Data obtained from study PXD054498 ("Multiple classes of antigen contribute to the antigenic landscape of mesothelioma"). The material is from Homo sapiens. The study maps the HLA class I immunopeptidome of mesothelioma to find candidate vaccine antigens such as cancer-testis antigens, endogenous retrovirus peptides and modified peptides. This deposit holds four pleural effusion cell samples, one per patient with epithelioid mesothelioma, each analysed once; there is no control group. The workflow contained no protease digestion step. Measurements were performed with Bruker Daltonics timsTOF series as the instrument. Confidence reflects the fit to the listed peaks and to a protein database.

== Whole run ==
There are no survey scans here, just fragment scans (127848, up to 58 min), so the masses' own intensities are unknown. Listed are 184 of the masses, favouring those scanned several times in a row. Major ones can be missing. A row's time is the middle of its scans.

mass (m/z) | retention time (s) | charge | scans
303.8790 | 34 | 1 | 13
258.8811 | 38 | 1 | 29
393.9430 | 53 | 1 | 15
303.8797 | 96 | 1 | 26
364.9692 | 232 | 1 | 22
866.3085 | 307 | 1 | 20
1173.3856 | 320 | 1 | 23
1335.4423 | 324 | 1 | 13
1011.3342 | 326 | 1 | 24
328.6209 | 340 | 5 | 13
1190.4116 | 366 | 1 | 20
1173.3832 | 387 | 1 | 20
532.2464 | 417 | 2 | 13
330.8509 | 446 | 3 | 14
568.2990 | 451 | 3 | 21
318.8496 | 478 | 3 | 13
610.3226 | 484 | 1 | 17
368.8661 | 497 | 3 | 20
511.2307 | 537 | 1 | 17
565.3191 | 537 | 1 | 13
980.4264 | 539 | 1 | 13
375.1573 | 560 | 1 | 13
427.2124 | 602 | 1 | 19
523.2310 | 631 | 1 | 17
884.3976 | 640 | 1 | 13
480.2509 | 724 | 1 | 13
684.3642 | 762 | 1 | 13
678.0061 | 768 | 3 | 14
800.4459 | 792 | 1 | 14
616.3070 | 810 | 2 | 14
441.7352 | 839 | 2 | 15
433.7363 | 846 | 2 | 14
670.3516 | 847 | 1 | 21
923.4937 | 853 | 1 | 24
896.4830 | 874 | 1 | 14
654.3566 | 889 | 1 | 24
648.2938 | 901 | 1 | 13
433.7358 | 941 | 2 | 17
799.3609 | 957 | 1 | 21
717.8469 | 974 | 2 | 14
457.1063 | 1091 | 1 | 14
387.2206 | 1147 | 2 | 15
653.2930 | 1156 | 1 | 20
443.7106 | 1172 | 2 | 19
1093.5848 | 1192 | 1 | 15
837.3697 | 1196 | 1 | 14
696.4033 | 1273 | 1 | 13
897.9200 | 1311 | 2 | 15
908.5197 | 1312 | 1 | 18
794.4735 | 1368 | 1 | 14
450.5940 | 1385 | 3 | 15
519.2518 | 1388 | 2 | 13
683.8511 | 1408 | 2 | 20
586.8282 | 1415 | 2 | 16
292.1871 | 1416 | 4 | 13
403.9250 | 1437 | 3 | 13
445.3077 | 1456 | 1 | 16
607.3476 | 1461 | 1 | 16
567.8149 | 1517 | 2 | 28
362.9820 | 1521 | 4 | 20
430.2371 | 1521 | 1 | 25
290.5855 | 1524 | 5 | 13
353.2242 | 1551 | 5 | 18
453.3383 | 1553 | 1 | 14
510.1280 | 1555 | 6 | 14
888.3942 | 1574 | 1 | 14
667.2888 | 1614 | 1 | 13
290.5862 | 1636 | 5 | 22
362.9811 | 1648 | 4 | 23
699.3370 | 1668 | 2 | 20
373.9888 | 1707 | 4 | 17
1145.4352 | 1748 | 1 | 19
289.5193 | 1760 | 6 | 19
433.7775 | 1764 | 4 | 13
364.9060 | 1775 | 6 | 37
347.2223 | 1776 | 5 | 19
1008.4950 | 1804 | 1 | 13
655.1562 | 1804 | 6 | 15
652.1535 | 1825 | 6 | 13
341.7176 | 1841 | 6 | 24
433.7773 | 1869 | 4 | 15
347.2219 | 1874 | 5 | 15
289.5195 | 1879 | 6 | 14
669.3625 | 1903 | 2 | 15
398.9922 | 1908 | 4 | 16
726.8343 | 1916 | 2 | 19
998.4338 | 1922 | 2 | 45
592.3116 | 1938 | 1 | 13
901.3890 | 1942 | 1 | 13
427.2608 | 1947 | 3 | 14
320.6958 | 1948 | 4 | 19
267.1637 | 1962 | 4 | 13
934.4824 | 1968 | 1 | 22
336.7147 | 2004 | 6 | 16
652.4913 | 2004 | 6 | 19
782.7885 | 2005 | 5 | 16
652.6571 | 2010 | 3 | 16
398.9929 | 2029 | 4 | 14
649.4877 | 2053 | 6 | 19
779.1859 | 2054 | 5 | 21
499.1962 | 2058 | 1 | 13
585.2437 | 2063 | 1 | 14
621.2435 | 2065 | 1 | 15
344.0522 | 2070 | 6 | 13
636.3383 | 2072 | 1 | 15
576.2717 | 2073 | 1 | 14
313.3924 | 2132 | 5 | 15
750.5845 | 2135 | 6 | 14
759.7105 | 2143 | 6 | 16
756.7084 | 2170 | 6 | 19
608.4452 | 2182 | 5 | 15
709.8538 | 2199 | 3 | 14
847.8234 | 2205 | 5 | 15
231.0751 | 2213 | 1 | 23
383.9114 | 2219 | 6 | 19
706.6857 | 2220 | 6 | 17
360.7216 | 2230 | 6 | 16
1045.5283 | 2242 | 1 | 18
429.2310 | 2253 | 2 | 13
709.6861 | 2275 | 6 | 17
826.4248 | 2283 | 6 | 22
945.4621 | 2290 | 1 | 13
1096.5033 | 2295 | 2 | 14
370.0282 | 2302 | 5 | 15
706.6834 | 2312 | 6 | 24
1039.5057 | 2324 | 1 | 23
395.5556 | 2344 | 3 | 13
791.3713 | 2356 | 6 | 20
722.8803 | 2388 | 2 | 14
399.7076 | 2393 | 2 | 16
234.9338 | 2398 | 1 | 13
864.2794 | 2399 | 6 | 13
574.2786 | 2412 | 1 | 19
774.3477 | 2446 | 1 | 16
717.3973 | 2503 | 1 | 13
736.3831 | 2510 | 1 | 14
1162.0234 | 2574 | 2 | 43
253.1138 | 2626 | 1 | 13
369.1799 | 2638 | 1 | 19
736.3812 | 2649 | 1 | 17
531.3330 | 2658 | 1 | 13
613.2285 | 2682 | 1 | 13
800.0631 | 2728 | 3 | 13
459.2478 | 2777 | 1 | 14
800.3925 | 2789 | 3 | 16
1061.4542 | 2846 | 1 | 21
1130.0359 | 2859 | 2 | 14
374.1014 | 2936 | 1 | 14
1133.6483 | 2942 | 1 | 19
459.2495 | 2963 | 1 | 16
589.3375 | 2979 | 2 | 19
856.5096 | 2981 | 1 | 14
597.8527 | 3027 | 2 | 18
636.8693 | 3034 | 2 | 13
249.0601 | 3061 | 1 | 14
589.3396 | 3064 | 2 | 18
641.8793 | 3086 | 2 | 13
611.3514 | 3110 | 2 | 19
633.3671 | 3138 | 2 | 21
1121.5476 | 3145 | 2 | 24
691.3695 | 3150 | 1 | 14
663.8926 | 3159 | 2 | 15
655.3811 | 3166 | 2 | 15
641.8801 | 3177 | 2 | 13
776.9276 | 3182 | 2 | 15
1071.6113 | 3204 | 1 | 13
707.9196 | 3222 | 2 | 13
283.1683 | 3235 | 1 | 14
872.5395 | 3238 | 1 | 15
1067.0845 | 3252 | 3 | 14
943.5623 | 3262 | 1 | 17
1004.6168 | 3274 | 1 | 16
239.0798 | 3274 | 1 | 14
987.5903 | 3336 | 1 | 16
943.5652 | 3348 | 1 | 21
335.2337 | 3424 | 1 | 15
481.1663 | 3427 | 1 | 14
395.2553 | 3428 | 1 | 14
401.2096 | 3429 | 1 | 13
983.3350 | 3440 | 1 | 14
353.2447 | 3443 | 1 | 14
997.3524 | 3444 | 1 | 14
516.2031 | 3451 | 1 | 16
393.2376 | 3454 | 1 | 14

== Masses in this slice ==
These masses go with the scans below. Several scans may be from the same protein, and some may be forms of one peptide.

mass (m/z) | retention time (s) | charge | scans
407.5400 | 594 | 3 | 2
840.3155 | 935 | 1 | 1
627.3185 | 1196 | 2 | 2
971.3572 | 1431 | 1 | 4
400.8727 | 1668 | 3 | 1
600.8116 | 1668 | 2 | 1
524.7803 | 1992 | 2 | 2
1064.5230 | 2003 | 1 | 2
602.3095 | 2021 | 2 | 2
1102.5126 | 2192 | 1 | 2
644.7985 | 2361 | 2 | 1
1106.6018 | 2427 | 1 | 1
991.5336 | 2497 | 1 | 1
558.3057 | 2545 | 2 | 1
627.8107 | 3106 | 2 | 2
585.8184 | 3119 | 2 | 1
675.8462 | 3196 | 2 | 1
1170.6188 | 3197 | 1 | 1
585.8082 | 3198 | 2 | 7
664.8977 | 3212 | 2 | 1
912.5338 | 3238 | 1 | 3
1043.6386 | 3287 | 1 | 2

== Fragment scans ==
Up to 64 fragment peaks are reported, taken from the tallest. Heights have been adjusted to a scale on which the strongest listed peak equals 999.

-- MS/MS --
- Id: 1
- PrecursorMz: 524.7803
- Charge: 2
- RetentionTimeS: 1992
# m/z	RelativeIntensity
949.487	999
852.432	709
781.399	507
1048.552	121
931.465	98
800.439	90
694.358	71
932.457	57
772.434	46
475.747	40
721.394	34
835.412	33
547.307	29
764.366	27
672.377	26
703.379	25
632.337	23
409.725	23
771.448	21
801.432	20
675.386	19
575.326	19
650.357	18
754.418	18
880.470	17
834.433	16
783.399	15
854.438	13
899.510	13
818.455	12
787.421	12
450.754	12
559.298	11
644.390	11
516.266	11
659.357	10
Sequences that fit:
* VPASFRLQM | 99%
Source protein: Mini-chromosome maintenance complex-binding protein (MCMBP, Q9BTE3)
Assignments:
precursor-NH3++	516.266
y4+	547.307
int(PASFR)	559.298
int(PASFRL)	672.377
y5+	694.358
b7-NH3+	754.418
y6-NH3+	764.366
b7+	771.448
y6+	781.399
y7-H2O+	834.433
y7-NH3+	835.412
y7+	852.432
b8+	899.510
y8-H2O+	931.465
y8-NH3+	932.457
y8+	949.487
precursor+	1048.552

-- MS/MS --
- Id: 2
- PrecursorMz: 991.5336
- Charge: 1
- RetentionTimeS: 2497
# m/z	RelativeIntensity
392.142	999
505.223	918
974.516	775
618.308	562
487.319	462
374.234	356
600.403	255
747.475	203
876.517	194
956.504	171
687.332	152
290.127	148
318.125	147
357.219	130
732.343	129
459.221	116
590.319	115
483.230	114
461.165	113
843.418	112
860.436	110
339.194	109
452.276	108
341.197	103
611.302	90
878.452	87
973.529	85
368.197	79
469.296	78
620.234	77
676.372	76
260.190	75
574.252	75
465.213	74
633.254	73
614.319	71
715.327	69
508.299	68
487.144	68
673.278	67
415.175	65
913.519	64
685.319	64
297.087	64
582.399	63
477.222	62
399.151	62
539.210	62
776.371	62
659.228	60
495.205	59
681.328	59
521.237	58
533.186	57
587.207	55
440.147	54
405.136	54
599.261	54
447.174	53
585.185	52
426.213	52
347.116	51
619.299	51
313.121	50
Sequences that fit:
* DEFLLNKI | 99%
Source protein: Unconventional myosin-IXb (MYO9B, Q13459)
Assignments:
y2+	260.190
y3+	374.234
b3+	392.142
a4+	477.222
y4+	487.319
b4+	505.223
a5+	590.319
y5+	600.403
b5+	618.308
b6-NH3+	715.327
b6+	732.343
y6+	747.475
b7-NH3+	843.418
b7+	860.436
y7+	876.517
precursor-H2O+	973.529
precursor-NH3+	974.516

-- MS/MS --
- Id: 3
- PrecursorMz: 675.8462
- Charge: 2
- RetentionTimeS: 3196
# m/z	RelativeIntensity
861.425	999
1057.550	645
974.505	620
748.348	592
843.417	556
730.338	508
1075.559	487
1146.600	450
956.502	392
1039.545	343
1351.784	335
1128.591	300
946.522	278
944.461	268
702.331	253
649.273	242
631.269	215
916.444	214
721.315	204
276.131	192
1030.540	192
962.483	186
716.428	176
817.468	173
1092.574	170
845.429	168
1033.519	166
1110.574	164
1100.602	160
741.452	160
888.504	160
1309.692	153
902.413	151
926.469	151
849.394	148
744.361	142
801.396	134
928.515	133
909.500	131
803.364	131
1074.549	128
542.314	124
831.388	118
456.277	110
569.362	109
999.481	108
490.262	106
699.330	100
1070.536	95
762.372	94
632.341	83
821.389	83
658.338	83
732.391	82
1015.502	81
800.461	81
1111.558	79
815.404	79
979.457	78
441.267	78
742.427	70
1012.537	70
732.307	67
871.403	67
Sequences that fit:
* EEFKDVLLTAW | 99%
Source protein: DNA repair protein complementing XP-C cells (XPC, Q01831)
Assignments:
y2+	276.131
int(DVLL)	441.267
int(KDVL)	456.277
y4+	490.262
b5-H2O+	631.269
b5+	649.273
b6-H2O+	730.338
b6+	748.348
b7-H2O+	843.417
b7+	861.425
y8-NH3+	928.515
a8+	946.522
b8-H2O+	956.502
b8+	974.505
b9-H2O+	1057.550
b9+	1075.559
y9+	1092.574
b10-H2O+	1128.591
b10+	1146.600

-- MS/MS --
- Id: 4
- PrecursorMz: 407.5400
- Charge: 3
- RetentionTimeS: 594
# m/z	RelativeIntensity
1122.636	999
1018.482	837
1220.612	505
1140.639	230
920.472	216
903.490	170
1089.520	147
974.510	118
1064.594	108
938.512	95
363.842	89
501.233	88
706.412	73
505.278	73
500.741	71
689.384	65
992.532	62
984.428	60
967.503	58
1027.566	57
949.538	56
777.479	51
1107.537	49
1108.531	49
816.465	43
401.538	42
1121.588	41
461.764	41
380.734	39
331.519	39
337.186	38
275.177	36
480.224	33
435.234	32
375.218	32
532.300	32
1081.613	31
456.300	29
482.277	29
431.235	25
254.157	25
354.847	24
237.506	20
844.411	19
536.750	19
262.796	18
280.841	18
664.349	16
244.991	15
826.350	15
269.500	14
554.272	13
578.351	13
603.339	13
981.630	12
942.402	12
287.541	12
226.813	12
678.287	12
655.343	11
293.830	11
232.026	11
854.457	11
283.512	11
Sequences that fit: none found

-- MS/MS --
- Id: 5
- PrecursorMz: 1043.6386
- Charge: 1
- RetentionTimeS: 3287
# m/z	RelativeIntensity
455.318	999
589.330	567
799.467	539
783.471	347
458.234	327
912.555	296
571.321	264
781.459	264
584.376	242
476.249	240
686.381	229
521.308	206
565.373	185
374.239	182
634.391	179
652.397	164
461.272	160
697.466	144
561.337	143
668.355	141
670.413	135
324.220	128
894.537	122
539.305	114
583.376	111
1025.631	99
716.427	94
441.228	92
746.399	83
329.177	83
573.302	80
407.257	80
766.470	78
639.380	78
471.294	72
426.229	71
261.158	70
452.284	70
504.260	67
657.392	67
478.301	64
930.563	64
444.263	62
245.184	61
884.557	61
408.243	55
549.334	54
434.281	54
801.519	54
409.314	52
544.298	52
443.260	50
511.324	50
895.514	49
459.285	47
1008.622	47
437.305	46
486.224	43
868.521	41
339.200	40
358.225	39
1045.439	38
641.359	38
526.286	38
Sequences that fit:
* IFLSQPILL | 99%
Source protein: Serine/threonine-protein phosphatase PP1-beta catalytic subunit (PPP1CB, P62140) (or a close relative)
Assignments:
y2+	245.184
b2+	261.158
int(PIL)	324.220
int(LSQ)	329.177
int(QPI)	339.200
b3+	374.239
int(LSQP)	426.229
y4-H2O+	437.305
b4-H2O+	443.260
int(QPIL)	452.284
y4+	455.318
b4+	461.272
int(FLSQ)	476.249
a5+	561.337
b5-H2O+	571.321
y5+	583.376
b5+	589.330
y6-H2O+	652.397
y6+	670.413
b6+	686.381
y7-NH3+	766.470
b7-H2O+	781.459
b7+	799.467
a8+	884.557
b8-H2O+	894.537
b8-NH3+	895.514
b8+	912.555
y8+	930.563
precursor-H2O+	1025.631

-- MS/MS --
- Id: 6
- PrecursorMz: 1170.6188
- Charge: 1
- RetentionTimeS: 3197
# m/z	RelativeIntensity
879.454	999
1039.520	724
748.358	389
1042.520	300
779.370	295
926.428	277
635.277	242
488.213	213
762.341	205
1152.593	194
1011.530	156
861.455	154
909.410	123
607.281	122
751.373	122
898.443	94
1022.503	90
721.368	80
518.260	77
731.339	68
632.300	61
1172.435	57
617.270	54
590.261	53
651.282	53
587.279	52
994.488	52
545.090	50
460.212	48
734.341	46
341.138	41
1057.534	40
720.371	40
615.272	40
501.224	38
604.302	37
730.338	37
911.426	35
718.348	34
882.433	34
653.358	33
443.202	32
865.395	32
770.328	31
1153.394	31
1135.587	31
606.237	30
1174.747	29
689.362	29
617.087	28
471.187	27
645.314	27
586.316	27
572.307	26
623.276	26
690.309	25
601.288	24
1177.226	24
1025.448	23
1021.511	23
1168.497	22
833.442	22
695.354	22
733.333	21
Sequences that fit:
* KYPENFFLL | 99%
Source protein: Serine/threonine-protein phosphatase PP1-beta catalytic subunit (PPP1CB, P62140) (or a close relative)
Assignments:
int(PEN)	341.138
int(PENF)	488.213
b4-NH3+	501.224
b4+	518.260
a5+	604.302
b5-NH3+	615.272
b5+	632.300
int(PENFF)	635.277
y5+	653.358
int(PENFFL)	748.358
a6+	751.373
b6-NH3+	762.341
b6+	779.370
y7-H2O+	861.455
y7+	879.454
a7+	898.443
b7-NH3+	909.410
b7+	926.428
a8+	1011.530
b8-H2O+	1021.511
b8-NH3+	1022.503
b8+	1039.520
y8+	1042.520
precursor-H2O+	1152.593

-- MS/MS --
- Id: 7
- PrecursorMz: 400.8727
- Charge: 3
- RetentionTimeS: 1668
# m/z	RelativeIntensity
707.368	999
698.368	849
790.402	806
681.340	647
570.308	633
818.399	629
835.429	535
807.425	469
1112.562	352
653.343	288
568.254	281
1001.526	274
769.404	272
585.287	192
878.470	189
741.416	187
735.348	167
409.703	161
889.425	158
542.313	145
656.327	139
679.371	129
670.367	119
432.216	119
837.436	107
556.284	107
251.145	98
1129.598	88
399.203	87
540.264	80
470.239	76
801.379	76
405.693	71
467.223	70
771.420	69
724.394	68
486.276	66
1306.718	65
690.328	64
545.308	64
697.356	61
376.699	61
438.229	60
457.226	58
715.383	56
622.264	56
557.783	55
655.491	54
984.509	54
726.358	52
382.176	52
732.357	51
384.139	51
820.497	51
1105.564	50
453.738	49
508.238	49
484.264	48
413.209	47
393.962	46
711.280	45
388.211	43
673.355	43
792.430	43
Sequences that fit:
* AQNRWLHIY | 90%
Source protein: WD repeat-containing protein 46 (WDR46, O15213)
Assignments:
b6-NH3++	376.699
y3+	432.216
b7++	453.738
b4+	470.239
y4+	545.308
b5+	656.327
a6+	741.416
b6+	769.404
b7-NH3+	889.425
y7-NH3+	984.509
y7+	1001.526
y8-NH3+	1112.562
y8+	1129.598

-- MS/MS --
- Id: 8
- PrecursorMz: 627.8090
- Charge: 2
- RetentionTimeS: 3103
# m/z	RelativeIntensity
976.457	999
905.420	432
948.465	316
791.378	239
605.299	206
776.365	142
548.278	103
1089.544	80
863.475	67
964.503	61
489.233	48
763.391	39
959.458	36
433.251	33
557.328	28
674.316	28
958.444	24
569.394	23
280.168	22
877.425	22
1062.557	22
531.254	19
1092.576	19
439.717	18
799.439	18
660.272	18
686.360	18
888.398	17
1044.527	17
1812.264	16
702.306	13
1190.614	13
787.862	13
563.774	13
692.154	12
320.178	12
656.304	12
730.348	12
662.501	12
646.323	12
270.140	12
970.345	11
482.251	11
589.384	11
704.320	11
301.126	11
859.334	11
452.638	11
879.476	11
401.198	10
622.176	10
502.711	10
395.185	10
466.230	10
Sequences that fit:
* RYLDGWNAIF | 99%
Source protein: Sterol 26-hydroxylase, mitochondrial (CYP27A1, Q02318)
Assignments:
int(WN)	301.126
b3+	433.251
b4-NH3+	531.254
b4+	548.278
b5+	605.299
a6+	763.391
b6+	791.378
a7+	877.425
b7-NH3+	888.398
b7+	905.420
a8+	948.465
b8-H2O+	958.444
b8+	976.457
b9+	1089.544

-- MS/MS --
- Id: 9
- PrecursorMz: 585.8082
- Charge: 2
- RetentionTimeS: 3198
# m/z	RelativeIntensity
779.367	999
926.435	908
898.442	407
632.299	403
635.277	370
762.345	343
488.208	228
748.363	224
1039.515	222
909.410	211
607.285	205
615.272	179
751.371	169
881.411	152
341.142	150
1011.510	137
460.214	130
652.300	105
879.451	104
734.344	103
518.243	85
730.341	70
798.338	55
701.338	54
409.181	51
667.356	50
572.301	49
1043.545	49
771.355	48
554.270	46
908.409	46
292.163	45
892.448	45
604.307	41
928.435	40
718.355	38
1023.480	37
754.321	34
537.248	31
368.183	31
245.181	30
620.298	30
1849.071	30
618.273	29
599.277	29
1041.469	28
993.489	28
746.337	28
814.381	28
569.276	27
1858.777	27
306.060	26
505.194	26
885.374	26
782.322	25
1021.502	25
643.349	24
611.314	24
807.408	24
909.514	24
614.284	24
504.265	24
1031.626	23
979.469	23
The same neutral mass as scan 6, at another charge and at about the same time. Recurring here: scan 6's b5+, b6+, b7+, b8+ and y7+.
Sequences that fit:
* KYPENFFLL | 99%
Source protein: Serine/threonine-protein phosphatase PP1-beta catalytic subunit (PPP1CB, P62140) (or a close relative)
Assignments:
y2+	245.181
b2+	292.163
int(PEN)	341.142
int(NFF)	409.181
int(PENF)	488.208
a5+	604.307
b5-H2O+	614.284
b5-NH3+	615.272
b5+	632.299
int(PENFF)	635.277
int(PENFFL)	748.363
a6+	751.371
b6-NH3+	762.345
b6+	779.367
y7+	879.451
a7+	898.442
b7-H2O+	908.409
b7-NH3+	909.410
b7+	926.435
a8+	1011.510
b8-H2O+	1021.502
b8+	1039.515

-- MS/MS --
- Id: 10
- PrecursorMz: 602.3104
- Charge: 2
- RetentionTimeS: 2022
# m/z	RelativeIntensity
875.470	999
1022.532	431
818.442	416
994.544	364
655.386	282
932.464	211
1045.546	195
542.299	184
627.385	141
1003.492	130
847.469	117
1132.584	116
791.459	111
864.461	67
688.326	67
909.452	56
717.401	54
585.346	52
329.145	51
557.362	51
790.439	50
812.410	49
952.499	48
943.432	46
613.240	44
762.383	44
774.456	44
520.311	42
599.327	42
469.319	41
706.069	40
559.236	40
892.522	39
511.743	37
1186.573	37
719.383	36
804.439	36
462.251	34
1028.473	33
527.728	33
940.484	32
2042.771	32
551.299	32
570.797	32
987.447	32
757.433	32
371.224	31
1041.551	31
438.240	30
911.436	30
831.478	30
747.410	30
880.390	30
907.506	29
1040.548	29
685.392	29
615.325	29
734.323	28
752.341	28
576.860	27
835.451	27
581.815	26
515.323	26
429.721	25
Sequences that fit:
* ASINRIYGFY | 98%
Source protein: Serine/threonine-protein phosphatase PP1-beta catalytic subunit (PPP1CB, P62140) (or a close relative)
Assignments:
y2+	329.145
b8-NH3++	429.721
b8++	438.240
b5+	542.299
a6+	627.385
b6+	655.386
b7+	818.442
a8+	847.469
b8+	875.470
y7+	932.464
a9+	994.544
b9+	1022.532
y8+	1045.546
y9+	1132.584

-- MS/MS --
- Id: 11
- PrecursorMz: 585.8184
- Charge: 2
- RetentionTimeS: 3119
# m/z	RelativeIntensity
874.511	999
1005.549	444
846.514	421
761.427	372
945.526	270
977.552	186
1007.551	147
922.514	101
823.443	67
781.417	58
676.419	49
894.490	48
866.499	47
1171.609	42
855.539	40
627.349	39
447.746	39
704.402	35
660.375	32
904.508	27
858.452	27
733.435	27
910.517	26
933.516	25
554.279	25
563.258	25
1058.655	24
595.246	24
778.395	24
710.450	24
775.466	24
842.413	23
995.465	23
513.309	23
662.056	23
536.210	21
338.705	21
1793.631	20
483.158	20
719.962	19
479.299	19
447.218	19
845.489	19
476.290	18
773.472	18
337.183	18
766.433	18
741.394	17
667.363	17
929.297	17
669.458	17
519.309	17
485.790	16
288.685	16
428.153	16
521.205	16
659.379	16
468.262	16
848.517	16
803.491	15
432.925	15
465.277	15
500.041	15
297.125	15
Sequences that fit:
* TFVRSIGLMF | 99%
Source protein: Sterol 26-hydroxylase, mitochondrial (CYP27A1, Q02318)
Assignments:
y2+	297.125
a6+	676.419
b6+	704.402
a7+	733.435
b7+	761.427
y7+	823.443
a8+	846.514
b8+	874.511
y8-H2O+	904.508
y8+	922.514
a9+	977.552
b9+	1005.549

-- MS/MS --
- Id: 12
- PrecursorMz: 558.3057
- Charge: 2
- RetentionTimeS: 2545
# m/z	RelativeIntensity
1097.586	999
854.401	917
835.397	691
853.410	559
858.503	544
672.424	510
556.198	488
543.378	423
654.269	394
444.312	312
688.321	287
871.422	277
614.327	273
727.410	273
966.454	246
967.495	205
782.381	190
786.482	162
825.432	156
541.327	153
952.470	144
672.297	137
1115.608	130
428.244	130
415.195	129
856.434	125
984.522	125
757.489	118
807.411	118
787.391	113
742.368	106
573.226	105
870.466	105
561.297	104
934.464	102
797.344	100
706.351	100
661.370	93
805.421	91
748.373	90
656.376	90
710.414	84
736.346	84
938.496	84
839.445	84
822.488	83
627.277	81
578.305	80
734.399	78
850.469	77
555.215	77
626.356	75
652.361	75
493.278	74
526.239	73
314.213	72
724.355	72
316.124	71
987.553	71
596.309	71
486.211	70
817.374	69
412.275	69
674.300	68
Sequences that fit:
* QEWEVKALL | 99%
Source protein: WD repeat-containing protein 46 (WDR46, O15213)
Assignments:
int(EW)	316.124
int(WEV)	415.195
int(EVKA)	428.244
y4+	444.312
y5+	543.378
b4-H2O+	555.215
b4-NH3+	556.198
b4+	573.226
b5-H2O+	654.269
b5+	672.297
y6+	672.424
b6-H2O+	782.381
b7-H2O+	853.410
b7-NH3+	854.401
y7+	858.503
b7+	871.422
b8-NH3+	967.495
b8+	984.522
y8+	987.553
precursor+	1115.608

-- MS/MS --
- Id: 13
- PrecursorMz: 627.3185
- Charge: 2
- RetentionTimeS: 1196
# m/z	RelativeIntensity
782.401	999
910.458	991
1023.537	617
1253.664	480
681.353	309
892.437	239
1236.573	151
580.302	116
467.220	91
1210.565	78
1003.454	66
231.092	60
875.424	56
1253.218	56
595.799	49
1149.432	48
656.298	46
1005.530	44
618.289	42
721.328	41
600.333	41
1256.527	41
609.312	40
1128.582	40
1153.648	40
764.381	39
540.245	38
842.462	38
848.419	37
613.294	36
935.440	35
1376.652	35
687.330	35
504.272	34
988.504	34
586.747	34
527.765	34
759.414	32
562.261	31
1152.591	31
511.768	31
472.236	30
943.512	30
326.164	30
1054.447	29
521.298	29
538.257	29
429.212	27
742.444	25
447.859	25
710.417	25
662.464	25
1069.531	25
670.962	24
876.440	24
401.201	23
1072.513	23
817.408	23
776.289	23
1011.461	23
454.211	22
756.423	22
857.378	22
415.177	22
Sequences that fit:
* TEIQTTIREY | 99%
Source protein: LINE-1 retrotransposable element ORF2 protein (O00370)
Assignments:
b2+	231.092
b3-H2O+	326.164
y3+	467.220
b4+	472.236
b9-H2O++	527.765
y4+	580.302
y5+	681.353
y6-H2O+	764.381
y6+	782.401
y7-H2O+	892.437
y7+	910.458
b8+	943.512
y8-H2O+	1005.530
y8+	1023.537
y9+	1152.591

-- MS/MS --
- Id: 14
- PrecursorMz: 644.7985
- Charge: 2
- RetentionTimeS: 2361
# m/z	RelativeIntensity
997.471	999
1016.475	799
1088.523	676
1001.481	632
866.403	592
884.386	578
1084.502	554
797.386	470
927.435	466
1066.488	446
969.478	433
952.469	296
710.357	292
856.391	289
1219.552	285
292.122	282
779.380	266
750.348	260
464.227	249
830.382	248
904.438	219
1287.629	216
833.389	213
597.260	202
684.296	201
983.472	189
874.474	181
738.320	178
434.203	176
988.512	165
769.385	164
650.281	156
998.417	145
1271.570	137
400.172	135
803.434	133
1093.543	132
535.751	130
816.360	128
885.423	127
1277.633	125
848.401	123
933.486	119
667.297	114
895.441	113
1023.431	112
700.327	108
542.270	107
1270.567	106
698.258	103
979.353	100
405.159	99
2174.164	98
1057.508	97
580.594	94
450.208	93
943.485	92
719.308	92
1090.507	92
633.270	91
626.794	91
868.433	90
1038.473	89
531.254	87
Sequences that fit:
* AESPAGHSFLSW | 99%
Source protein: Sphingomyelin phosphodiesterase 4 (SMPD4, Q9NXE4)
Assignments:
int(PAGHS)	450.208
y10-H2O++	535.751
b7+	650.281
b8-H2O+	719.308
y7+	833.389
a9+	856.391
b9+	884.386
y8+	904.438
a10+	969.478
y9-H2O+	983.472
b10+	997.471
y9+	1001.481
b11-H2O+	1066.488
b11+	1084.502
y10+	1088.523

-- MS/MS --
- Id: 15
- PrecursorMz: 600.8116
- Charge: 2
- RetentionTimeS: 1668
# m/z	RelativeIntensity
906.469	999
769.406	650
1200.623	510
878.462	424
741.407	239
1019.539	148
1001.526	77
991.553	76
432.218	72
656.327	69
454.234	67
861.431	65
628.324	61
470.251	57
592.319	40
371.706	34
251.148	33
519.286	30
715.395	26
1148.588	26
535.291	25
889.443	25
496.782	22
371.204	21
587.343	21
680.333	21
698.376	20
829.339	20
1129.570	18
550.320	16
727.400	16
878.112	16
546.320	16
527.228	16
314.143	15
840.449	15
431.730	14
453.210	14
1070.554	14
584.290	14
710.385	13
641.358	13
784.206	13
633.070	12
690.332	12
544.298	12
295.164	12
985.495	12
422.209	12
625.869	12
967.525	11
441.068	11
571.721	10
The same neutral mass as scan 7, in a different charge state and at about the same time. Recurring here: that scan's b4+, b5+, b6+, y3+ and y7+.
Sequences that fit:
* AQNRWLHIY | 99%
Source protein: WD repeat-containing protein 46 (WDR46, O15213)
Assignments:
int(LH)	251.148
y2+	295.164
b3+	314.143
y3+	432.218
b4-NH3+	453.210
b4+	470.251
precursor-NH3++	592.319
a5+	628.324
b5+	656.327
a6+	741.407
b6+	769.406
a7+	878.462
b7-NH3+	889.443
b7+	906.469
a8+	991.553
y7+	1001.526
b8+	1019.539
y8+	1129.570
precursor+	1200.623

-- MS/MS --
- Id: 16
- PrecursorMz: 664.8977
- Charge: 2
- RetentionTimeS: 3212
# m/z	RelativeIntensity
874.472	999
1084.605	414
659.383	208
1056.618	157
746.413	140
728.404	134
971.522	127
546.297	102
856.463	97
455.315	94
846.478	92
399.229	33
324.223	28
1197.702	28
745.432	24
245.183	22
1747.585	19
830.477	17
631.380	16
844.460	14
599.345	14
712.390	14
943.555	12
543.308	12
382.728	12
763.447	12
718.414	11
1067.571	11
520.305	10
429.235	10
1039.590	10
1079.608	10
Compared with scan 5, the neutral mass is about 285.15 Da heavier. The peaks in common include scan 5's y2+ and y4+. Moved by the same mass: scan 5's b2+ to 546.297 (b4+ here), b3+ to 659.383 (b5+ here), b4+ to 746.413 (b6+ here), b5+ to 874.472 (b7+ here), b6+ to 971.522 (b8+ here).
Sequences that fit:
* REIFLSQPILL | 99%
Source protein: Serine/threonine-protein phosphatase PP1-beta catalytic subunit (PPP1CB, P62140) (or a close relative)
Assignments:
y2+	245.183
int(PIL)	324.223
b3+	399.229
y4+	455.315
b4+	546.297
b10++	599.345
a5+	631.380
b5+	659.383
a6+	718.414
b6-H2O+	728.404
b6+	746.413
a7+	846.478
b7-H2O+	856.463
b7+	874.472
b8+	971.522
a9+	1056.618
b9-NH3+	1067.571
b9+	1084.605
b10+	1197.702

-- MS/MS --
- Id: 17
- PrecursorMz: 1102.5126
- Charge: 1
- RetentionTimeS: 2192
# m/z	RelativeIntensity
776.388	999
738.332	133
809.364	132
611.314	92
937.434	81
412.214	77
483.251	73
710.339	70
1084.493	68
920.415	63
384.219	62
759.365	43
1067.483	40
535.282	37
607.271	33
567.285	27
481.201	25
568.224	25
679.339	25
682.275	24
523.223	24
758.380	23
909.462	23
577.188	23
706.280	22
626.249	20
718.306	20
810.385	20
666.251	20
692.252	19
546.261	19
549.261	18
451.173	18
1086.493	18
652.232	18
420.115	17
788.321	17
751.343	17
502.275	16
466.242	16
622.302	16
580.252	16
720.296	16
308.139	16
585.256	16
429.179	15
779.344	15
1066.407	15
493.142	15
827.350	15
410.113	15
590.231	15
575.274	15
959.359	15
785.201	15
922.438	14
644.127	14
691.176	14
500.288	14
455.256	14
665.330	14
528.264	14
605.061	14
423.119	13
Sequences that fit:
* YYPGSGIAQF | 99%
Source protein: Vitamin K-dependent protein S (PROS1, P07225)
Assignments:
int(PGSGI)	412.214
b4+	481.201
int(PGSGIA)	483.251
y5+	535.282
b5+	568.224
y6+	622.302
y7+	679.339
a7+	710.339
b7-H2O+	720.296
b7+	738.332
y8-H2O+	758.380
y8-NH3+	759.365
y8+	776.388
b8+	809.364
b9-NH3+	920.415
y9-NH3+	922.438
b9+	937.434
precursor-H2O+	1084.493

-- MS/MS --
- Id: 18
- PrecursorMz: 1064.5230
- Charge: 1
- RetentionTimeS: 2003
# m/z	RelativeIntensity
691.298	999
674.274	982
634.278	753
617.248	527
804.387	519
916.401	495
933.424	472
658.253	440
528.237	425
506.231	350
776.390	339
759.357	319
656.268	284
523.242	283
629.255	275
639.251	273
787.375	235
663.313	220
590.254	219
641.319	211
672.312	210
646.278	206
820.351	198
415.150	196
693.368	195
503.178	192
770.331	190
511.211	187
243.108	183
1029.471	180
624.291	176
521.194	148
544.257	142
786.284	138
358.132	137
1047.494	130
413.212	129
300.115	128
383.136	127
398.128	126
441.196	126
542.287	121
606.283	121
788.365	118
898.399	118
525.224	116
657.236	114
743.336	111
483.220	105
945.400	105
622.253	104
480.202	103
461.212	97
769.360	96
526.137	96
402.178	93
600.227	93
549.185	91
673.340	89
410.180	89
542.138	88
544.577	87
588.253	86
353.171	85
Sequences that fit:
* IYDNQGIEL | 99%
Source protein: WD repeat-containing protein 46 (WDR46, O15213)
Assignments:
int(NQ)	243.108
int(DNQ)	358.132
int(NQGI)	413.212
int(DNQG)	415.150
b4+	506.231
int(YDNQ)	521.194
y5-NH3+	542.287
a5+	606.283
b5-NH3+	617.248
b5+	634.278
a6+	663.313
y6+	673.340
b6-NH3+	674.274
b6+	691.298
a7+	776.390
b7-NH3+	787.375
y7+	788.365
b7+	804.387
b8-NH3+	916.401
b8+	933.424
precursor-NH3+	1047.494

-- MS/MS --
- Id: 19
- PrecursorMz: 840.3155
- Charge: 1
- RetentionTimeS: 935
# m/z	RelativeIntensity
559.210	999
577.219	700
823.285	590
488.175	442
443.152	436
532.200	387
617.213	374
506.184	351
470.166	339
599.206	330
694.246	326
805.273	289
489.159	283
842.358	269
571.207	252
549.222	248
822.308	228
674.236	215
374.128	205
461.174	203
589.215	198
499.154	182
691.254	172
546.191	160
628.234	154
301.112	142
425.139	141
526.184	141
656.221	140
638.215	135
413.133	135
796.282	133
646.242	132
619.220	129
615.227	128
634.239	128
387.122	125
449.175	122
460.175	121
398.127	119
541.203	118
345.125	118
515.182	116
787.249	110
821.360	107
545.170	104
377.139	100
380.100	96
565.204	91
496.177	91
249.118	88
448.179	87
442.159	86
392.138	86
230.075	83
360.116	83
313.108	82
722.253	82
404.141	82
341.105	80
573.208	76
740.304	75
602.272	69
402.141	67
Sequences that fit:
* EFDNAGGM | 99%
Source protein: Serine/threonine-protein phosphatase PP1-beta catalytic subunit (PPP1CB, P62140)
Assignments:
int(DN)	230.075
a2+	249.118
int(DNA)	301.112
int(FDN)	377.139
b3+	392.138
int(FDNA)	448.179
y5+	449.175
b4-H2O+	488.175
b4-NH3+	489.159
b4+	506.184
y6-H2O+	546.191
a5+	549.222
b5-H2O+	559.210
b5+	577.219
b6-NH3+	617.213
b6+	634.239
b7-NH3+	674.236
b7+	691.254
y7-NH3+	694.246
precursor-H2O+	822.308
precursor-NH3+	823.285

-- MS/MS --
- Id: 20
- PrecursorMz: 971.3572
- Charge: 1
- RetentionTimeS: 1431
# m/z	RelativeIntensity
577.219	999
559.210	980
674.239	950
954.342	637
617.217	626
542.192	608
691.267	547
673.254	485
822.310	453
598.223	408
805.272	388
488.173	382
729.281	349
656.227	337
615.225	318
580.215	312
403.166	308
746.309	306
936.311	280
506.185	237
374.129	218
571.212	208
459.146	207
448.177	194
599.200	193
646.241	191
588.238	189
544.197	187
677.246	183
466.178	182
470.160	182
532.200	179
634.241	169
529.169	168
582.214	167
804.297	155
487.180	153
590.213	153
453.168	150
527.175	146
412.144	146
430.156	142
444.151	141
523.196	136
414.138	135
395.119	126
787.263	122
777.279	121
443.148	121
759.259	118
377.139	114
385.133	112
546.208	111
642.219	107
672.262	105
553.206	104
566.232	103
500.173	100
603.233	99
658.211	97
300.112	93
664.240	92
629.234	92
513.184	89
Relative to scan 19, the neutral mass is about 131.04 Da heavier. Recurring here: that scan's b4+, b5+, b6+ and b7+. Shifted by that mass: scan 19's y5+ to 580.215 (y6+ here).
Sequences that fit:
* EFDNAGGMM | 99%
Source protein: Serine/threonine-protein phosphatase PP1-beta catalytic subunit (PPP1CB, P62140)
Assignments:
int(FDN)	377.139
int(FDNA)	448.177
y5+	466.178
b4-H2O+	488.173
b4+	506.185
b5-H2O+	559.210
b5+	577.219
y6+	580.215
b6-NH3+	617.217
b6+	634.241
b7-H2O+	673.254
b7-NH3+	674.239
y7-H2O+	677.246
b7+	691.267
b8-H2O+	804.297
b8-NH3+	805.272
b8+	822.310
precursor-NH3+	954.342

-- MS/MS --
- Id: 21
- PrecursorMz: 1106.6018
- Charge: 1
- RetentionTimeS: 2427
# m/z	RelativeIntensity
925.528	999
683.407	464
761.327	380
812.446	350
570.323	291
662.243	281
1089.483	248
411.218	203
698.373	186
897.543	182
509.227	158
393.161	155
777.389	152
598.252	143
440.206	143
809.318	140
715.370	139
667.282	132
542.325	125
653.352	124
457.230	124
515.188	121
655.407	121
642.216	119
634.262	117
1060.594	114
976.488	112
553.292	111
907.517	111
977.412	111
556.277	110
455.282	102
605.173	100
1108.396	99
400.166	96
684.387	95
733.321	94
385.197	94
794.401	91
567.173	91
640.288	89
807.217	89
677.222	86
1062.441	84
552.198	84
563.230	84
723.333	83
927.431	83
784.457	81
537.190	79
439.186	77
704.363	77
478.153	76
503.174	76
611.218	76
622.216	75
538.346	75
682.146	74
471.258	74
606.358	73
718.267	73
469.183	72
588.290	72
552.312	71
Sequences that fit:
* KVNDILELY | 99%
Source protein: Mini-chromosome maintenance complex-binding protein (MCMBP, Q9BTE3)
Assignments:
b4-NH3+	440.206
b4+	457.230
a5+	542.325
b5-H2O+	552.312
b5-NH3+	553.292
b5+	570.323
a6+	655.407
b6+	683.407
a7+	784.457
b7+	812.446
a8+	897.543
b8-H2O+	907.517
b8+	925.528

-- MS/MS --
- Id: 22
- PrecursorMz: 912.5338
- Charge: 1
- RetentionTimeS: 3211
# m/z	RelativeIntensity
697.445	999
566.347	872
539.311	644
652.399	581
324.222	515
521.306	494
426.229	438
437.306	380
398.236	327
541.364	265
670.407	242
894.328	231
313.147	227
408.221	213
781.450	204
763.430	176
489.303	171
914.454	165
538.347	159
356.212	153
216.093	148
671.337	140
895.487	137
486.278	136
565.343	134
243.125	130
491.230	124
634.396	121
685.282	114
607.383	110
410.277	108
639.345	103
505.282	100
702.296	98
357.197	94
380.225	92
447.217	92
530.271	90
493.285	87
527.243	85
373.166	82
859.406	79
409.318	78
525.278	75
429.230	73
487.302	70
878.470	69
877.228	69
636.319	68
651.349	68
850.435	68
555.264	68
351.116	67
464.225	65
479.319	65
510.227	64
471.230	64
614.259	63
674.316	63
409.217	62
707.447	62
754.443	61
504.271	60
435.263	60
Sequences that fit:
* SQPILLEL | 99%
Source protein: Serine/threonine-protein phosphatase PP1-beta catalytic subunit (PPP1CB, P62140) (or a close relative)
Assignments:
b2+	216.093
b3+	313.147
int(PIL)	324.222
y3-H2O+	356.212
a4+	398.236
b4-H2O+	408.221
b4-NH3+	409.217
b4+	426.229
int(PILL)	437.306
y4+	487.302
b5-H2O+	521.306
b5+	539.311
int(PILLE)	566.347
b6-H2O+	634.396
b6+	652.399
y6+	697.445
b7-H2O+	763.430
b7+	781.450
precursor-NH3+	895.487

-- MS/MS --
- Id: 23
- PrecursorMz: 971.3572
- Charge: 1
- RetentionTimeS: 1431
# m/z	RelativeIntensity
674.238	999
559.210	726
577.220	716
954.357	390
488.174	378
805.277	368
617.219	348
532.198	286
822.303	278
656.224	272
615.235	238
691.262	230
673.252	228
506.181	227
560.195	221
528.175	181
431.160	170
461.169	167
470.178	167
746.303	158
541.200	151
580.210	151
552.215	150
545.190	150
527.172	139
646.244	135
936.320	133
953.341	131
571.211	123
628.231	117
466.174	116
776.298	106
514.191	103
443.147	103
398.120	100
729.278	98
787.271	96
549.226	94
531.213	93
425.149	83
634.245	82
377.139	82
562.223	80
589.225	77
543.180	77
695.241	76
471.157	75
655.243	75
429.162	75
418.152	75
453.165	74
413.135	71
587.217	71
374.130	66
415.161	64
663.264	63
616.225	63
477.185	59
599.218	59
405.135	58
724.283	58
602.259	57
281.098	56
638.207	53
The same precursor as scan 20 and at about the same time. The peaks in common include scan 20's b4+, b5+, b6+, b7+, b8+, y5+ and y6+.
Sequences that fit:
* EFDNAGGMM | 99%
Source protein: Serine/threonine-protein phosphatase PP1-beta catalytic subunit (PPP1CB, P62140)
Assignments:
y2+	281.098
int(FDN)	377.139
y5+	466.174
b4-H2O+	488.174
b4+	506.181
a5+	549.226
b5-H2O+	559.210
b5-NH3+	560.195
b5+	577.220
y6+	580.210
b6-H2O+	616.225
b6-NH3+	617.219
b6+	634.245
a7+	663.264
b7-H2O+	673.252
b7-NH3+	674.238
b7+	691.262
y7+	695.241
b8-NH3+	805.277
b8+	822.303
precursor-H2O+	953.341

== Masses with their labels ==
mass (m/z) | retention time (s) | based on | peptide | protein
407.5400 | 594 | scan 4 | not assigned | -
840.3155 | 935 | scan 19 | EFDNAGGM | PPP1CB
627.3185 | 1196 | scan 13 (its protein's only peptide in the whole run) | TEIQTTIREY | LINE-1 retrotransposable element ORF2 protein (O00370) (rests on one peptide)
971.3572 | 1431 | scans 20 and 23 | EFDNAGGMM | PPP1CB
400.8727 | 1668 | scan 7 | AQNRWLHIY | WDR46
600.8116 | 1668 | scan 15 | AQNRWLHIY | WDR46
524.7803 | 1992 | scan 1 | VPASFRLQM | MCMBP
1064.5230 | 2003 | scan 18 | IYDNQGIEL | WDR46
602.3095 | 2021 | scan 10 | ASINRIYGFY | PPP1CB (or a close relative)
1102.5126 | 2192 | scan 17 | YYPGSGIAQF | PROS1
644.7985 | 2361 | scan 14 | AESPAGHSFLSW | SMPD4
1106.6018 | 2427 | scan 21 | KVNDILELY | MCMBP
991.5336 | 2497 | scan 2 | DEFLLNKI | MYO9B
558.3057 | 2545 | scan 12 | QEWEVKALL | WDR46
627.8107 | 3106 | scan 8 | RYLDGWNAIF | CYP27A1
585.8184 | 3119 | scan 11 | TFVRSIGLMF | CYP27A1
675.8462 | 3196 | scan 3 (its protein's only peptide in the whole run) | EEFKDVLLTAW | XPC (rests on one peptide)
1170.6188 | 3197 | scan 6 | KYPENFFLL | PPP1CB (or a close relative)
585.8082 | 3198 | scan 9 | KYPENFFLL | PPP1CB (or a close relative)
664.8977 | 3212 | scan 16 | REIFLSQPILL | PPP1CB (or a close relative)
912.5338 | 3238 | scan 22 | SQPILLEL | PPP1CB (or a close relative)
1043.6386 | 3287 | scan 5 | IFLSQPILL | PPP1CB (or a close relative)

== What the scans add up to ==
- Scans 1 and 21: 2 peptides of Mini-chromosome maintenance complex-binding protein (MCMBP, Q9BTE3). These scans cover residues 251-259 and 414-422 of its 642 residues.
- Scans 5, 6, 9, 10, 16, 19, 20, 22 and 23: 7 peptides of Serine/threonine-protein phosphatase PP1-beta catalytic subunit (PPP1CB, P62140). These scans cover residues 42-54, 112-120, 127-136 and 274-282 of its 327 residues. 5 of the peptides could also come from a close relative.
- Scans 7, 12, 15 and 18: 3 peptides of WD repeat-containing protein 46 (WDR46, O15213). These scans cover residues 254-269 and 498-506 of its 610 residues.
- Scans 8 and 11: 2 peptides of Sterol 26-hydroxylase, mitochondrial (CYP27A1, Q02318). These scans cover residues 239-248 and 270-279 of its 531 residues.